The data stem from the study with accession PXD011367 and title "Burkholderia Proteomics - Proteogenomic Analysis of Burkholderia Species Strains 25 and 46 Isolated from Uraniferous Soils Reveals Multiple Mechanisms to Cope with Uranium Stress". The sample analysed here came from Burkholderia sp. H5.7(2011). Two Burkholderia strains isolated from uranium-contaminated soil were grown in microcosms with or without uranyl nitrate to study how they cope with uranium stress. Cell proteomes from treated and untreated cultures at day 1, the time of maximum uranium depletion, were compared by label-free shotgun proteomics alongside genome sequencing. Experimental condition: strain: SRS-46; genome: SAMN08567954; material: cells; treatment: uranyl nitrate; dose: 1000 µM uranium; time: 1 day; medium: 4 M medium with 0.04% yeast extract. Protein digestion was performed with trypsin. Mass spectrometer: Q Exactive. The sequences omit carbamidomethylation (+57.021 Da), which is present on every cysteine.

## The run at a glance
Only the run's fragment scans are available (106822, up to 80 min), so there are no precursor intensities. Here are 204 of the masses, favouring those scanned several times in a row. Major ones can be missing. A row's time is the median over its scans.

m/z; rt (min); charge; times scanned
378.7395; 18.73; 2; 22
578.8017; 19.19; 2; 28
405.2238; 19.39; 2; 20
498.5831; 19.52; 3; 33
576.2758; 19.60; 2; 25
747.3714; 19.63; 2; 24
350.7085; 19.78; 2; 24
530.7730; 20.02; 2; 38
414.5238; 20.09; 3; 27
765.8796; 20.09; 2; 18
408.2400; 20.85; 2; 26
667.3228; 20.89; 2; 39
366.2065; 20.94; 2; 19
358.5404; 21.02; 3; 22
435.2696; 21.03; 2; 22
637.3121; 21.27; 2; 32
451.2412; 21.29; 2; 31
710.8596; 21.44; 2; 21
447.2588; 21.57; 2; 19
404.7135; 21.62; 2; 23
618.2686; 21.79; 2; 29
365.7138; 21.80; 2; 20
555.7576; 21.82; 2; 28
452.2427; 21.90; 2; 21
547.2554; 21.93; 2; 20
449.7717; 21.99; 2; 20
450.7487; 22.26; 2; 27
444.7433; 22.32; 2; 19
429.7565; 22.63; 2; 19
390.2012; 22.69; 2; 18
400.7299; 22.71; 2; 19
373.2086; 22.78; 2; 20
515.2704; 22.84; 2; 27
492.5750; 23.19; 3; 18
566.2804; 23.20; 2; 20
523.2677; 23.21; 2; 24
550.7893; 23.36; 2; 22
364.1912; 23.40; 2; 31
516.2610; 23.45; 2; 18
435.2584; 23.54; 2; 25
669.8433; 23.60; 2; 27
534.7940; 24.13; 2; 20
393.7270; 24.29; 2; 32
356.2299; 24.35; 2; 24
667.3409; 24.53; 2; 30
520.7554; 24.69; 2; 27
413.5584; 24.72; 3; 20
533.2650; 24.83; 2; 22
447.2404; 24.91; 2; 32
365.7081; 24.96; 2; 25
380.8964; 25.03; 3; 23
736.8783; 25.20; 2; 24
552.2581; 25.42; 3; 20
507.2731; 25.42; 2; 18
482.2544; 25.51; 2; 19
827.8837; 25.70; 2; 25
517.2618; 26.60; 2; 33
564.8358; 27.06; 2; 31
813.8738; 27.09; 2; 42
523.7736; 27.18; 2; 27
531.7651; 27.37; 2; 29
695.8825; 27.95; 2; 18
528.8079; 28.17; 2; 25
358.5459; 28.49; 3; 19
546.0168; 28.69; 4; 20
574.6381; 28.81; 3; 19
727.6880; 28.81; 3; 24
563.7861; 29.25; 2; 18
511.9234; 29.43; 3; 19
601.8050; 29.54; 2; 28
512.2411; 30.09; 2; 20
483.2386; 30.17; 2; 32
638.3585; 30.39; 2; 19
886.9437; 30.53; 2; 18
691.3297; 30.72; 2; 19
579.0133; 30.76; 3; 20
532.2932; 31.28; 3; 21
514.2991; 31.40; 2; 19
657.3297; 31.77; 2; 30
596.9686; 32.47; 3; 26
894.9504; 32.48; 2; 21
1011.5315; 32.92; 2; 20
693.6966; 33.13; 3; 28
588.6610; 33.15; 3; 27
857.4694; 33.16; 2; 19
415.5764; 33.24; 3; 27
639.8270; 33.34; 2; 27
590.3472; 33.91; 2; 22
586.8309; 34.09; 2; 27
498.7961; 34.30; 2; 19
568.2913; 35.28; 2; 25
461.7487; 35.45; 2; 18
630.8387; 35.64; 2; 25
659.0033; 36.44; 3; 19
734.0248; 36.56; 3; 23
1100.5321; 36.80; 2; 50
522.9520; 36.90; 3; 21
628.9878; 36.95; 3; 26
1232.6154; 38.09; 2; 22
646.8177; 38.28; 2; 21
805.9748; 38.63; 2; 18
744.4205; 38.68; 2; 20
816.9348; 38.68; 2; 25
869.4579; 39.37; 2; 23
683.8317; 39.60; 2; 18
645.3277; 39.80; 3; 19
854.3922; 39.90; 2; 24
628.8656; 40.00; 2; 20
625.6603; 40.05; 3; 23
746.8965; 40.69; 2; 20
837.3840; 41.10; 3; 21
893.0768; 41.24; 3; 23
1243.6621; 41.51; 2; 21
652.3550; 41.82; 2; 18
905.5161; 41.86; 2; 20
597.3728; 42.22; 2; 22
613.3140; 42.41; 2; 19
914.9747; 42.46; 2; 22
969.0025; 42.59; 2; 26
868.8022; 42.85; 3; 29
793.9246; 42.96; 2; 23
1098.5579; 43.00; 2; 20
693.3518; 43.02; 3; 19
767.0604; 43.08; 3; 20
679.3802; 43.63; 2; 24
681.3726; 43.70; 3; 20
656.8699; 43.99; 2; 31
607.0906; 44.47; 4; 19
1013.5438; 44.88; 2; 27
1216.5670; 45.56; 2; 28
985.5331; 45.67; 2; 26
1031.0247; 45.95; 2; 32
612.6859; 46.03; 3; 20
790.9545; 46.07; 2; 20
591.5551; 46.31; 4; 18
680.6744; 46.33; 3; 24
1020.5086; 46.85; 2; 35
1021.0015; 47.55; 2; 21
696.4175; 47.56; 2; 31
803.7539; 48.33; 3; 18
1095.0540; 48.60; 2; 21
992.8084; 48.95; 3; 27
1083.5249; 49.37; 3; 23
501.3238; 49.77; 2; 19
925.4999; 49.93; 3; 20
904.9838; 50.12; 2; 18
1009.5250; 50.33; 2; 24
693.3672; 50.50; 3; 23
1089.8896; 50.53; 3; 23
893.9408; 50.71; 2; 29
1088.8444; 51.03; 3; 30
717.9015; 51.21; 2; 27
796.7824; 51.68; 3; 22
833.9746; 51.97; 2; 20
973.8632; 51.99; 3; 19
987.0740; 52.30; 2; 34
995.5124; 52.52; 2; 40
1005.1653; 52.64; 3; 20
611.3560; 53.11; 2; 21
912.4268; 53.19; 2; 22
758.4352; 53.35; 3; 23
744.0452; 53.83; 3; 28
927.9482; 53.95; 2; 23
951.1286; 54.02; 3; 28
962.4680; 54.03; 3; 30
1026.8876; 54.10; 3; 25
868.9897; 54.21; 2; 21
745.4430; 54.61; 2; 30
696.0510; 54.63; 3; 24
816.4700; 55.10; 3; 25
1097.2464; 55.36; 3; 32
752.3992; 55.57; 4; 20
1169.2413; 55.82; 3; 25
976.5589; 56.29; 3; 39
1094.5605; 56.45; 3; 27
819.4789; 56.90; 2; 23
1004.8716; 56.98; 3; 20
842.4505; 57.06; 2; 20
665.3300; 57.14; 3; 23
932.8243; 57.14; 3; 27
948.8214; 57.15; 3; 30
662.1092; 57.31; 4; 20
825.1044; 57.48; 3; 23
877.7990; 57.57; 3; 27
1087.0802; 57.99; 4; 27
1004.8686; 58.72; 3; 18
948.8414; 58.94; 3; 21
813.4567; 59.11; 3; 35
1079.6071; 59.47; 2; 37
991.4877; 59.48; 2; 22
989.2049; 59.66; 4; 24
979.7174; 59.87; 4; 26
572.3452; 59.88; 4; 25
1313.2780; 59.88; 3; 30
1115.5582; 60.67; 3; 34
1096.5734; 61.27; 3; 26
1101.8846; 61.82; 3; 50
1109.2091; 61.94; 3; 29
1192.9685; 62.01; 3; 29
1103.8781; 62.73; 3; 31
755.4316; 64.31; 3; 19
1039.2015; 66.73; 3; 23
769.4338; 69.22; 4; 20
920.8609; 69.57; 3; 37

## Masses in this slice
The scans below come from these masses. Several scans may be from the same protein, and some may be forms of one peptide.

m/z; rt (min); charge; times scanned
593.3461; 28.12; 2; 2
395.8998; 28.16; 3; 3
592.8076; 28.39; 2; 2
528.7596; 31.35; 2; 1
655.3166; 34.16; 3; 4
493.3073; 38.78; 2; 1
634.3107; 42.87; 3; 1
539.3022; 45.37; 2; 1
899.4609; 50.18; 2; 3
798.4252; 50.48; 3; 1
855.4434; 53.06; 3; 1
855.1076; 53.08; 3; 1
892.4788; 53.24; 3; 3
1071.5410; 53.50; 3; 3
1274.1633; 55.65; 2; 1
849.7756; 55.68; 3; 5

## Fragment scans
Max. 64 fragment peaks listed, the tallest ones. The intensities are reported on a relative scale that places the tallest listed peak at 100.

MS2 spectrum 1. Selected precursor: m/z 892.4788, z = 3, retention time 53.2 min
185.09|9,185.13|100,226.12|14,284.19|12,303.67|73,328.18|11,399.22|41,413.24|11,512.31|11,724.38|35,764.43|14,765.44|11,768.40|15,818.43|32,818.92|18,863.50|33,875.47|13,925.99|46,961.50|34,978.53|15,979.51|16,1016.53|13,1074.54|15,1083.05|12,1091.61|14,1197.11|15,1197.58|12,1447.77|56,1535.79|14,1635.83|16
Call: ALVDLDQATLTSPQMLDVFNTVRK
Certainty: 90%
Source protein: Probable sugar-binding periplasmic protein (DF015_12565, A0AB74D8F8, Burkholderia ubonensis)
Peak identities: y6 (764.43), y7 (863.50), y8 (978.53), y9 (1091.61), y12 (1447.77), y12²⁺ (724.38), y14 (1635.83), y14²⁺ (818.43), b2 (185.13), b3 (284.19), b4 (399.22), b5 (512.31), y8-NH3 (961.50), y18-NH3²⁺ (1016.53), SP internal (185.09), PQ internal (226.12), LVD internal (328.18)

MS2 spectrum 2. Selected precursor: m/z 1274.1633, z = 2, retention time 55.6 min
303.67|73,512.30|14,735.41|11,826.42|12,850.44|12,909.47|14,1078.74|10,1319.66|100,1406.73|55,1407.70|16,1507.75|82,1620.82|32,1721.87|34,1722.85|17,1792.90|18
Against scan 1, this peptide measures about 128.10 Da lighter. The peaks in common include that scan's b5. Moved by the same mass: that scan's y7 to 735.41 (y6 here), y8 to 850.44 (y7 here), y12 to 1319.66 (y11 here), y14 to 1507.75 (y13 here).
Call: ALVDLDQATLTSPQMLDVFNTVR
Certainty: 90%
Source protein: Probable sugar-binding periplasmic protein (DF015_12565, A0AB74D8F8, Burkholderia ubonensis)
Peak identities: y6 (735.41), y7 (850.44), y11 (1319.66), y12 (1406.73), y13 (1507.75), y14 (1620.82), y15 (1721.87), y16 (1792.90), b5 (512.30), b8 (826.42), b9-H2O (909.47)

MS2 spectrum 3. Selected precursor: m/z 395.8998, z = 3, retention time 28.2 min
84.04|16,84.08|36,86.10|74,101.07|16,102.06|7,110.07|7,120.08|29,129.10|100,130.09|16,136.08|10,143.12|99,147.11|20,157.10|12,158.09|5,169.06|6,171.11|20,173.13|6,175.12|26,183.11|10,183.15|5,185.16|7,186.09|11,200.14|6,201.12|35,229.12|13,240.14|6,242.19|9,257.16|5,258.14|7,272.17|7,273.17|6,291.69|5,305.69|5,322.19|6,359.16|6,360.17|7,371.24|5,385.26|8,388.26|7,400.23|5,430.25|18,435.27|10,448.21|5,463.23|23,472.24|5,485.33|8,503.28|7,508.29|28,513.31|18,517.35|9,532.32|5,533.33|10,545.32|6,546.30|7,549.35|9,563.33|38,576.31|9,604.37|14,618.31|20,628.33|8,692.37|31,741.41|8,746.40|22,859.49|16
Call: AVGVLKDDLQK
Certainty: 99%
Source protein: Probable sugar-binding periplasmic protein (DF015_12565, A0AB74D8F8, Burkholderia ubonensis)
Peak identities: y1 (147.11), y3 (388.26), y4 (503.28), y5 (618.31), y6 (746.40), y7 (859.49), y7²⁺ (430.25), y9²⁺ (508.29), b2 (171.11), y1-H2O (129.10), y1-NH3 (130.09), y2-H2O (257.16), y2-NH3 (258.14), a2 (143.12), a3 (200.14), LKDD internal (472.24), imm. Q-NH3 (84.04), imm. K-NH3 (84.08), imm. L/I (86.10), imm. Q (101.07)

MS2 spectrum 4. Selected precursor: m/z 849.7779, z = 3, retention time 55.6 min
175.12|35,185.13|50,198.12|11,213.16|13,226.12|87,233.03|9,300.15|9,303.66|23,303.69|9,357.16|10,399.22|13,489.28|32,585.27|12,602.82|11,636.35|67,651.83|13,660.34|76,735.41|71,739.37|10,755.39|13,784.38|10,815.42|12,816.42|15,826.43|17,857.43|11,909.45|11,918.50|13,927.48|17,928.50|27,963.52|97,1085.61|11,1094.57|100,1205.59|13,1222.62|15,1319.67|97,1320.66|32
Same neutral mass as scan 2, at another charge and at about the same time. The peaks in common include scan 2's b8, y6 and y11.
Call: ALVDLDQATLTSPQMLDVFNTVR
Certainty: 99%
Source protein: Probable sugar-binding periplasmic protein (DF015_12565, A0AB74D8F8, Burkholderia ubonensis)
Peak identities: y1 (175.12), y4 (489.28), y5 (636.35), y6 (735.41), y8 (963.52), y9 (1094.57), y10 (1222.62), y11 (1319.67), y11²⁺ (660.34), b2 (185.13), b4 (399.22), b7 (755.39), b8 (826.43), b9 (927.48), y10-NH3 (1205.59), y11-NH3²⁺ (651.83), PQ-CO internal (198.12), LV internal (213.16), PQ internal (226.12), PQM internal (357.16), PQMLD internal (585.27)

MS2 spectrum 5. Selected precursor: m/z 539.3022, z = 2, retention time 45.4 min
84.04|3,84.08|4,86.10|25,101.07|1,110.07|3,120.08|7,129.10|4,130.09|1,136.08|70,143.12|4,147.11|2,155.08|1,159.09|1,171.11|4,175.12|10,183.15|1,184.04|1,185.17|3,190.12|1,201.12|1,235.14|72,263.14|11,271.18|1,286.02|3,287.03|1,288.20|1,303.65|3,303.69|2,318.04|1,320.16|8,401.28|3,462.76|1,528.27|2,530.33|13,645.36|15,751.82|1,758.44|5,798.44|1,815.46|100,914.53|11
Call: YVGLDELLR
Certainty: 99%
Source protein: Hydroxyacid dehydrogenase (WL29_26795, A0A105A2V0, Burkholderia ubonensis)
Peak identities: y1 (175.12), y2 (288.20), y3 (401.28), y4 (530.33), y5 (645.36), y6 (758.44), y7 (815.46), y8 (914.53), b2 (263.14), b3 (320.16), y2-NH3 (271.18), y7-NH3 (798.44), a2 (235.14), GL-CO internal (143.12), GL internal (171.11), imm. E-H2O (84.04), imm. L/I (86.10), imm. Y (136.08)

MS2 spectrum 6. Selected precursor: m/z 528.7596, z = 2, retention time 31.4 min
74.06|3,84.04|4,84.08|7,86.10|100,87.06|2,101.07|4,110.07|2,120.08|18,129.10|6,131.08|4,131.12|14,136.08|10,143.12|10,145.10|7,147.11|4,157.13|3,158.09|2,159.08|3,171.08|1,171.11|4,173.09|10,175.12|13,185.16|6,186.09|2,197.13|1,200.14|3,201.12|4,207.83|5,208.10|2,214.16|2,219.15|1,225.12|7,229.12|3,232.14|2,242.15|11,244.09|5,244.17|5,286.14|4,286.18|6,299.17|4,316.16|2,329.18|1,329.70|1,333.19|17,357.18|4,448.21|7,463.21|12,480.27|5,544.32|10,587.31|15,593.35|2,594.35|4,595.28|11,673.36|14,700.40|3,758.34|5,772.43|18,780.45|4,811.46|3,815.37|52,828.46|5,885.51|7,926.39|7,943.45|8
Call: IQGYFDTGR
Certainty: 99%
Source protein: a variant or close relative of Probable sugar-binding periplasmic protein (DF015_12565, A0AB74D8F8, Burkholderia ubonensis)
Peak identities: y1 (175.12), y2 (232.14), y3 (333.19), y4 (448.21), y5 (595.28), y7 (815.37), b2 (242.15), b3 (299.17), y1-NH3 (158.09), y3-NH3 (316.16), y8-NH3 (926.39), y8-H2O²⁺ (463.21), b2-NH3 (225.12), a2 (214.16), TG-CO internal (131.08), TG internal (159.08), QG internal (186.09), imm. T (74.06), imm. Q-NH3 (84.04), imm. L/I (86.10), imm. Q (101.07), imm. F (120.08), imm. Y (136.08)

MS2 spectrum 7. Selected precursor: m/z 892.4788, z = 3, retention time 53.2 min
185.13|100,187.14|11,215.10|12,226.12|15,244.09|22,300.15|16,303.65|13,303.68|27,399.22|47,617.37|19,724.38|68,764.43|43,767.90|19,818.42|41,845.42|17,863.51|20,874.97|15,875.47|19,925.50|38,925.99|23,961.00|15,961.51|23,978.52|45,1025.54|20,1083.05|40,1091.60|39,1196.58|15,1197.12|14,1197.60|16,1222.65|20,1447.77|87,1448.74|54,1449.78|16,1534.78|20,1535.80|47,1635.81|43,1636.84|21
The same precursor as scan 1 and at about the same time. Recurring here: scan 1's y6, y7, y8, y9, y12, y12²⁺, y14 and y14²⁺.
Call: ALVDLDQATLTSPQMLDVFNTVRK
Certainty: 99%
Source protein: Probable sugar-binding periplasmic protein (DF015_12565, A0AB74D8F8, Burkholderia ubonensis)
Peak identities: y5 (617.37), y6 (764.43), y7 (863.51), y8 (978.52), y9 (1091.60), y10 (1222.65), y12 (1447.77), y12²⁺ (724.38), y13 (1534.78), y13²⁺ (767.90), y14 (1635.81), y14²⁺ (818.42), y15²⁺ (874.97), y16²⁺ (925.50), y17²⁺ (961.00), y21²⁺ (1196.58), b2 (185.13), b4 (399.22), y8-NH3 (961.51), VD internal (215.10), PQ internal (226.12), DQ internal (244.09), y15²⁺+i (875.47)

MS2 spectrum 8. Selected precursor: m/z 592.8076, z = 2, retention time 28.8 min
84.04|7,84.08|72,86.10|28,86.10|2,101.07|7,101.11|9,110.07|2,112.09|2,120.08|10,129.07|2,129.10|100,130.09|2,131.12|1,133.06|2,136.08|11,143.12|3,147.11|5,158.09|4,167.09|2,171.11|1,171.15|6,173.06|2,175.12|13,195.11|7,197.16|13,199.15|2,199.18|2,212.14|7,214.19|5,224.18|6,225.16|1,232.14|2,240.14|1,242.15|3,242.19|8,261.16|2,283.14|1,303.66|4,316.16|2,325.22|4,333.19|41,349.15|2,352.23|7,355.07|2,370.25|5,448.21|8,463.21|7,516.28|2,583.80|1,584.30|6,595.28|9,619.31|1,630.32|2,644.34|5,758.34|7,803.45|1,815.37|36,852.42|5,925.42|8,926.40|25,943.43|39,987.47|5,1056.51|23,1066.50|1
Against scan 6, this peptide measures about 128.10 Da heavier. Shared peaks include that scan's y1, y2, y3, y4, y5 and y7. Shifted by that mass: that scan's b2 to 370.25 (b3 here).
Call: KIQGYFDTGR
Certainty: 99%
Source protein: a variant or close relative of Probable sugar-binding periplasmic protein (DF015_12565, A0AB74D8F8, Burkholderia ubonensis)
Peak identities: y1 (175.12), y2 (232.14), y3 (333.19), y4 (448.21), y5 (595.28), y6 (758.34), y7 (815.37), y8 (943.43), y9 (1056.51), b2 (242.19), b3 (370.25), b7 (852.42), y1-NH3 (158.09), y3-NH3 (316.16), y8-H2O (925.42), y8-NH3 (926.40), y8-H2O²⁺ (463.21), b2-H2O (224.18), b2-NH3 (225.16), b3-H2O (352.23), a1 (101.11), a2 (214.19), prec-H2O²⁺ (583.80), prec-NH3²⁺ (584.30), IQ internal (242.15), QGY internal (349.15), imm. Q-NH3 (84.04), imm. K-NH3 (84.08), imm. L/I (86.10), imm. Q (101.07), imm. R-NH3 (112.09), imm. F (120.08), imm. Y (136.08)

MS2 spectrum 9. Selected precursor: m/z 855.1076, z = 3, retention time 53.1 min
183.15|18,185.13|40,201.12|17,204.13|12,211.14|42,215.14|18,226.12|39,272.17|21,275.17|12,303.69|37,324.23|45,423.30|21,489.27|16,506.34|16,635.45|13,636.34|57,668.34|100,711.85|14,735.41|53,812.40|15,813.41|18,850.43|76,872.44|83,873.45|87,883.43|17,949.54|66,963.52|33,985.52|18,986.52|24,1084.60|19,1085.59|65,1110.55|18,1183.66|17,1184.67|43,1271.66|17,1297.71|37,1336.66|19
Compared with scan 4, this peptide measures about 15.99 Da heavier. Shared peaks include that scan's b2, y4, y5, y6 and y8. Shifted by that mass, divided by the ion's charge: that scan's y9 to 1110.55, y11²⁺ to 668.34.
Call: ALVDLDQATLTSPQM[+15.9949]LDVFNTVR
Certainty: 90%
Source protein: Probable sugar-binding periplasmic protein (DF015_12565, A0AB74D8F8, Burkholderia ubonensis)
Peak identities: y4 (489.27), y5 (636.34), y6 (735.41), y7 (850.43), y8 (963.52), y9 (1110.55), y11²⁺ (668.34), y12²⁺ (711.85), b2 (185.13), y11-CH4SO (1271.66)

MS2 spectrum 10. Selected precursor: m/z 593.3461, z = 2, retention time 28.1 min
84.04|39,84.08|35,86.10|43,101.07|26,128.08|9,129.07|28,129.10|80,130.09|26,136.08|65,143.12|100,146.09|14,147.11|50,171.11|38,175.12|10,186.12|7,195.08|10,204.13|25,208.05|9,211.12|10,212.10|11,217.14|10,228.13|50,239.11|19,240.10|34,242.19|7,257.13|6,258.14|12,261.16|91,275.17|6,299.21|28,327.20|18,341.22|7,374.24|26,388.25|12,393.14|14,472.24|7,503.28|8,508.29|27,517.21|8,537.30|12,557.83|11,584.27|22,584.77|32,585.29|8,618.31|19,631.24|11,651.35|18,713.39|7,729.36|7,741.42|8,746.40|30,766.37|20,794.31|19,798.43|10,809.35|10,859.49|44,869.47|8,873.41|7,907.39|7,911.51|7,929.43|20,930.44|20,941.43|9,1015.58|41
Same neutral mass as scan 3, in a different charge state and at about the same time. Shared peaks include that scan's b2, y1, y3, y4, y5, y6, y7 and y9²⁺.
Call: AVGVLKDDLQK
Certainty: 99%
Source protein: Probable sugar-binding periplasmic protein (DF015_12565, A0AB74D8F8, Burkholderia ubonensis)
Peak identities: y1 (147.11), y2 (275.17), y3 (388.25), y4 (503.28), y5 (618.31), y6 (746.40), y7 (859.49), y9 (1015.58), y9²⁺ (508.29), y10²⁺ (557.83), b2 (171.11), b3 (228.13), b4 (327.20), b8 (798.43), b9 (911.51), y1-H2O (129.10), y1-NH3 (130.09), y2-NH3 (258.14), a2 (143.12), a4 (299.21), LKDD internal (472.24), imm. Q-NH3 (84.04), imm. K-NH3 (84.08), imm. L/I (86.10), imm. Q (101.07)
Apparently also in the isolation window: QQYDNYIGGK [z=2] - y2 (204.13), b2 (257.13), y3 (261.16), y4 (374.24), y5 (537.30), y6 (651.35), y7 (766.37), y8 (929.43)

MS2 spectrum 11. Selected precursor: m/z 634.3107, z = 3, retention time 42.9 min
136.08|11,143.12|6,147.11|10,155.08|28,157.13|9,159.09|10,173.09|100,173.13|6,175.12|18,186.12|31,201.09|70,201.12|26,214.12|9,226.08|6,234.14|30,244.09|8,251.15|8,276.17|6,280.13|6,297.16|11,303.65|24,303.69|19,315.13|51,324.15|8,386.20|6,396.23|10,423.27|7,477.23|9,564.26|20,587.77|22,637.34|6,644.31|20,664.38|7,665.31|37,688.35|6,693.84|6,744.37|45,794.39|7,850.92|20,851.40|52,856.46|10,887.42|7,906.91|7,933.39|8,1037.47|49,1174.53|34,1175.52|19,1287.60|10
Call: AENVTVLHWWTSGGESK
Certainty: 99%
Source protein: Probable sugar-binding periplasmic protein (DF015_12565, A0AB74D8F8, Burkholderia ubonensis)
Peak identities: y1 (147.11), y2 (234.14), y5 (477.23), y6 (564.26), y7 (665.31), y8 (851.40), y9 (1037.47), y10 (1174.53), y10²⁺ (587.77), y11 (1287.60), y11²⁺ (644.31), y12²⁺ (693.84), y13²⁺ (744.37), y15²⁺ (850.92), b2 (201.09), b3 (315.13), y16-NH3²⁺ (906.91), a2 (173.09), VT-CO internal (173.13), NV-CO internal (186.12), VT internal (201.12), NV internal (214.12), EN-H2O internal (226.08), EN internal (244.09), LH internal (251.15), HW internal (324.15), imm. W (159.09)

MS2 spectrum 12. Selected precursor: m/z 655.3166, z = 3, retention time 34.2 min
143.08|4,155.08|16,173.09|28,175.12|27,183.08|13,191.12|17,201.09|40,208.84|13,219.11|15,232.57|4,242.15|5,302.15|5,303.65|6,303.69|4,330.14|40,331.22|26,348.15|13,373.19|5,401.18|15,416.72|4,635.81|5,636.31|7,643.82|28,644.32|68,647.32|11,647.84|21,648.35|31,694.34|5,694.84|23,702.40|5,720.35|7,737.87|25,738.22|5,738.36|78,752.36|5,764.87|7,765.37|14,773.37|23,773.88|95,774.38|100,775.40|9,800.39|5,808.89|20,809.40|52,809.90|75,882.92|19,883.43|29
Call: unassigned

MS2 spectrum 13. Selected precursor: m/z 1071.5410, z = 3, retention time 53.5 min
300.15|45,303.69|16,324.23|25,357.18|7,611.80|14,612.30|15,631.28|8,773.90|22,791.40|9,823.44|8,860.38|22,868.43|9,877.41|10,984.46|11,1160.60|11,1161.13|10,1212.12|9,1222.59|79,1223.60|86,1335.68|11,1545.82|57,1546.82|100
Call: no reliable match

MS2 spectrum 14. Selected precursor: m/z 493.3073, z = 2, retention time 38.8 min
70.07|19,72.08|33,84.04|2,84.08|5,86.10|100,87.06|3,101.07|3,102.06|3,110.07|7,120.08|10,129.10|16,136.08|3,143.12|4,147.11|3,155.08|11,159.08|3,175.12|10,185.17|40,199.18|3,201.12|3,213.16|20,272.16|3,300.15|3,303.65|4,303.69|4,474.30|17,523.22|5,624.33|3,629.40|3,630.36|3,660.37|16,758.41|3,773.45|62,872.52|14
Call: not identified

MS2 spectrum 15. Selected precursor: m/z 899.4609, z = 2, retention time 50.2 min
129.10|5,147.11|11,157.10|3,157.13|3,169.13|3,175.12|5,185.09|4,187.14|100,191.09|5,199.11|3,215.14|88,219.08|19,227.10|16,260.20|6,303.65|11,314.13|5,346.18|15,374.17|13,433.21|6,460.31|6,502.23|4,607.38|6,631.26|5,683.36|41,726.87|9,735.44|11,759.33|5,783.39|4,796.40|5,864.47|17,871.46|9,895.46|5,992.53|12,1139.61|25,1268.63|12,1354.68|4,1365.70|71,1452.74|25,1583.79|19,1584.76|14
Call: TIMTPDFQEQFSLLK
Certainty: 99%
Source protein: Probable sugar-binding periplasmic protein (DF015_12565, A0AB74D8F8, Burkholderia ubonensis)
Peak identities: y1 (147.11), y2 (260.20), y4 (460.31), y5 (607.38), y6 (735.44), y7 (864.47), y8 (992.53), y9 (1139.61), y12 (1452.74), y12²⁺ (726.87), y13 (1583.79), b2 (215.14), b3 (346.18), y1-H2O (129.10), y13-H2O²⁺ (783.39), a2 (187.14), TP internal (199.11), TPD internal (314.13)

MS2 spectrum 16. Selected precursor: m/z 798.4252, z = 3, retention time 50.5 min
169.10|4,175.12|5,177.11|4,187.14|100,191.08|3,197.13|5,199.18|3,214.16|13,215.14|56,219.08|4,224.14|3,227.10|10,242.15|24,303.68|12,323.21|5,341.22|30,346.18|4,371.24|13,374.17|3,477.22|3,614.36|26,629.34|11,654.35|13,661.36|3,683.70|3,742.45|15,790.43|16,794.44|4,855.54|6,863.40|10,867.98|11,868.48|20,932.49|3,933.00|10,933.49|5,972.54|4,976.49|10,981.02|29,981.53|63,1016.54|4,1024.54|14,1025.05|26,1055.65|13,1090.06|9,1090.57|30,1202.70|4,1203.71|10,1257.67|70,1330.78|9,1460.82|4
Relative to scan 15, this peptide measures about 595.35 Da heavier. Recurring here: that scan's b2 and b3. Shifted by that mass, divided by the ion's charge: scan 15's y1 to 742.45 (y7 here), y2 to 855.54 (y8 here), y4 to 1055.65 (y10 here), y6 to 1330.78 (y12 here), y12²⁺ to 1024.54 (y18²⁺ here).
Call: TIMTPDFQEQFSLLKGSVPVR
Certainty: 99%
Source protein: Probable sugar-binding periplasmic protein (DF015_12565, A0AB74D8F8, Burkholderia ubonensis)
Peak identities: y1 (175.12), y3 (371.24), y6 (614.36), y7 (742.45), y8 (855.54), y10 (1055.65), y12 (1330.78), y14²⁺ (794.44), y15²⁺ (867.98), y18²⁺ (1024.54), y19²⁺ (1090.06), b2 (215.14), b3 (346.18), b2-H2O (197.13), a2 (187.14), y15²⁺+i (868.48), y18²⁺+i (1025.05)

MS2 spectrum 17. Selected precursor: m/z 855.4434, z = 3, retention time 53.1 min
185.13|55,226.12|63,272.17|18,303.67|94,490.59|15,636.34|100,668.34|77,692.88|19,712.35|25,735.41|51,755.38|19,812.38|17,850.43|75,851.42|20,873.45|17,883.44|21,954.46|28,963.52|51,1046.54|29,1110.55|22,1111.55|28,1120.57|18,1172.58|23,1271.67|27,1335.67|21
Call: ALVDLDQATLTSPQM[+15.9949]LDVFNTVR with an M+1 precursor
Certainty: 85%
Source protein: Probable sugar-binding periplasmic protein (DF015_12565, A0AB74D8F8, Burkholderia ubonensis)
Peak identities: y5 (636.34), y6 (735.41), y7 (850.43), y8 (963.52), y9 (1110.55), y11 (1335.67), y11²⁺ (668.34), b2 (185.13), b7 (755.38), y11-CH4SO (1271.67), PQ internal (226.12), y9+i (1111.55)

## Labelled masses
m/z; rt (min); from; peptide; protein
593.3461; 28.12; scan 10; AVGVLKDDLQK; Probable sugar-binding periplasmic protein (A0AB74D8F8)
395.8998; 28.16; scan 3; AVGVLKDDLQK; Probable sugar-binding periplasmic protein (A0AB74D8F8)
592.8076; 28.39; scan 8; KIQGYFDTGR; a variant or close relative of Probable sugar-binding periplasmic protein (A0AB74D8F8)
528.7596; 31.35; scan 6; IQGYFDTGR; a variant or close relative of Probable sugar-binding periplasmic protein (A0AB74D8F8)
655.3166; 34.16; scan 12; unknown; -
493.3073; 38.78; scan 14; unknown; -
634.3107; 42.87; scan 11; AENVTVLHWWTSGGESK; Probable sugar-binding periplasmic protein (A0AB74D8F8)
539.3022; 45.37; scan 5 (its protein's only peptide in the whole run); YVGLDELLR; Hydroxyacid dehydrogenase (A0A105A2V0) (rests on one peptide)
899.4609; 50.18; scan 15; TIMTPDFQEQFSLLK; Probable sugar-binding periplasmic protein (A0AB74D8F8)
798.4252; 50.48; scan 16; TIMTPDFQEQFSLLKGSVPVR; Probable sugar-binding periplasmic protein (A0AB74D8F8)
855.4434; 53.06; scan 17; ALVDLDQATLTSPQM[+15.9949]LDVFNTVR with an M+1 precursor; Probable sugar-binding periplasmic protein (A0AB74D8F8)
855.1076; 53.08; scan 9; ALVDLDQATLTSPQM[+15.9949]LDVFNTVR; Probable sugar-binding periplasmic protein (A0AB74D8F8)
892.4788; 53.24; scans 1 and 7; ALVDLDQATLTSPQMLDVFNTVRK; Probable sugar-binding periplasmic protein (A0AB74D8F8)
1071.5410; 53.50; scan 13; unknown; -
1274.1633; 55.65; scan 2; ALVDLDQATLTSPQMLDVFNTVR; Probable sugar-binding periplasmic protein (A0AB74D8F8)
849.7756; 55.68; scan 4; ALVDLDQATLTSPQMLDVFNTVR; Probable sugar-binding periplasmic protein (A0AB74D8F8)

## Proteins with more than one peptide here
- Scans 1, 2, 3, 4, 6, 7, 8, 9, 10, 11, 15, 16 and 17: 8 peptides of Probable sugar-binding periplasmic protein (DF015_12565, A0AB74D8F8, Burkholderia ubonensis) or of its close relatives.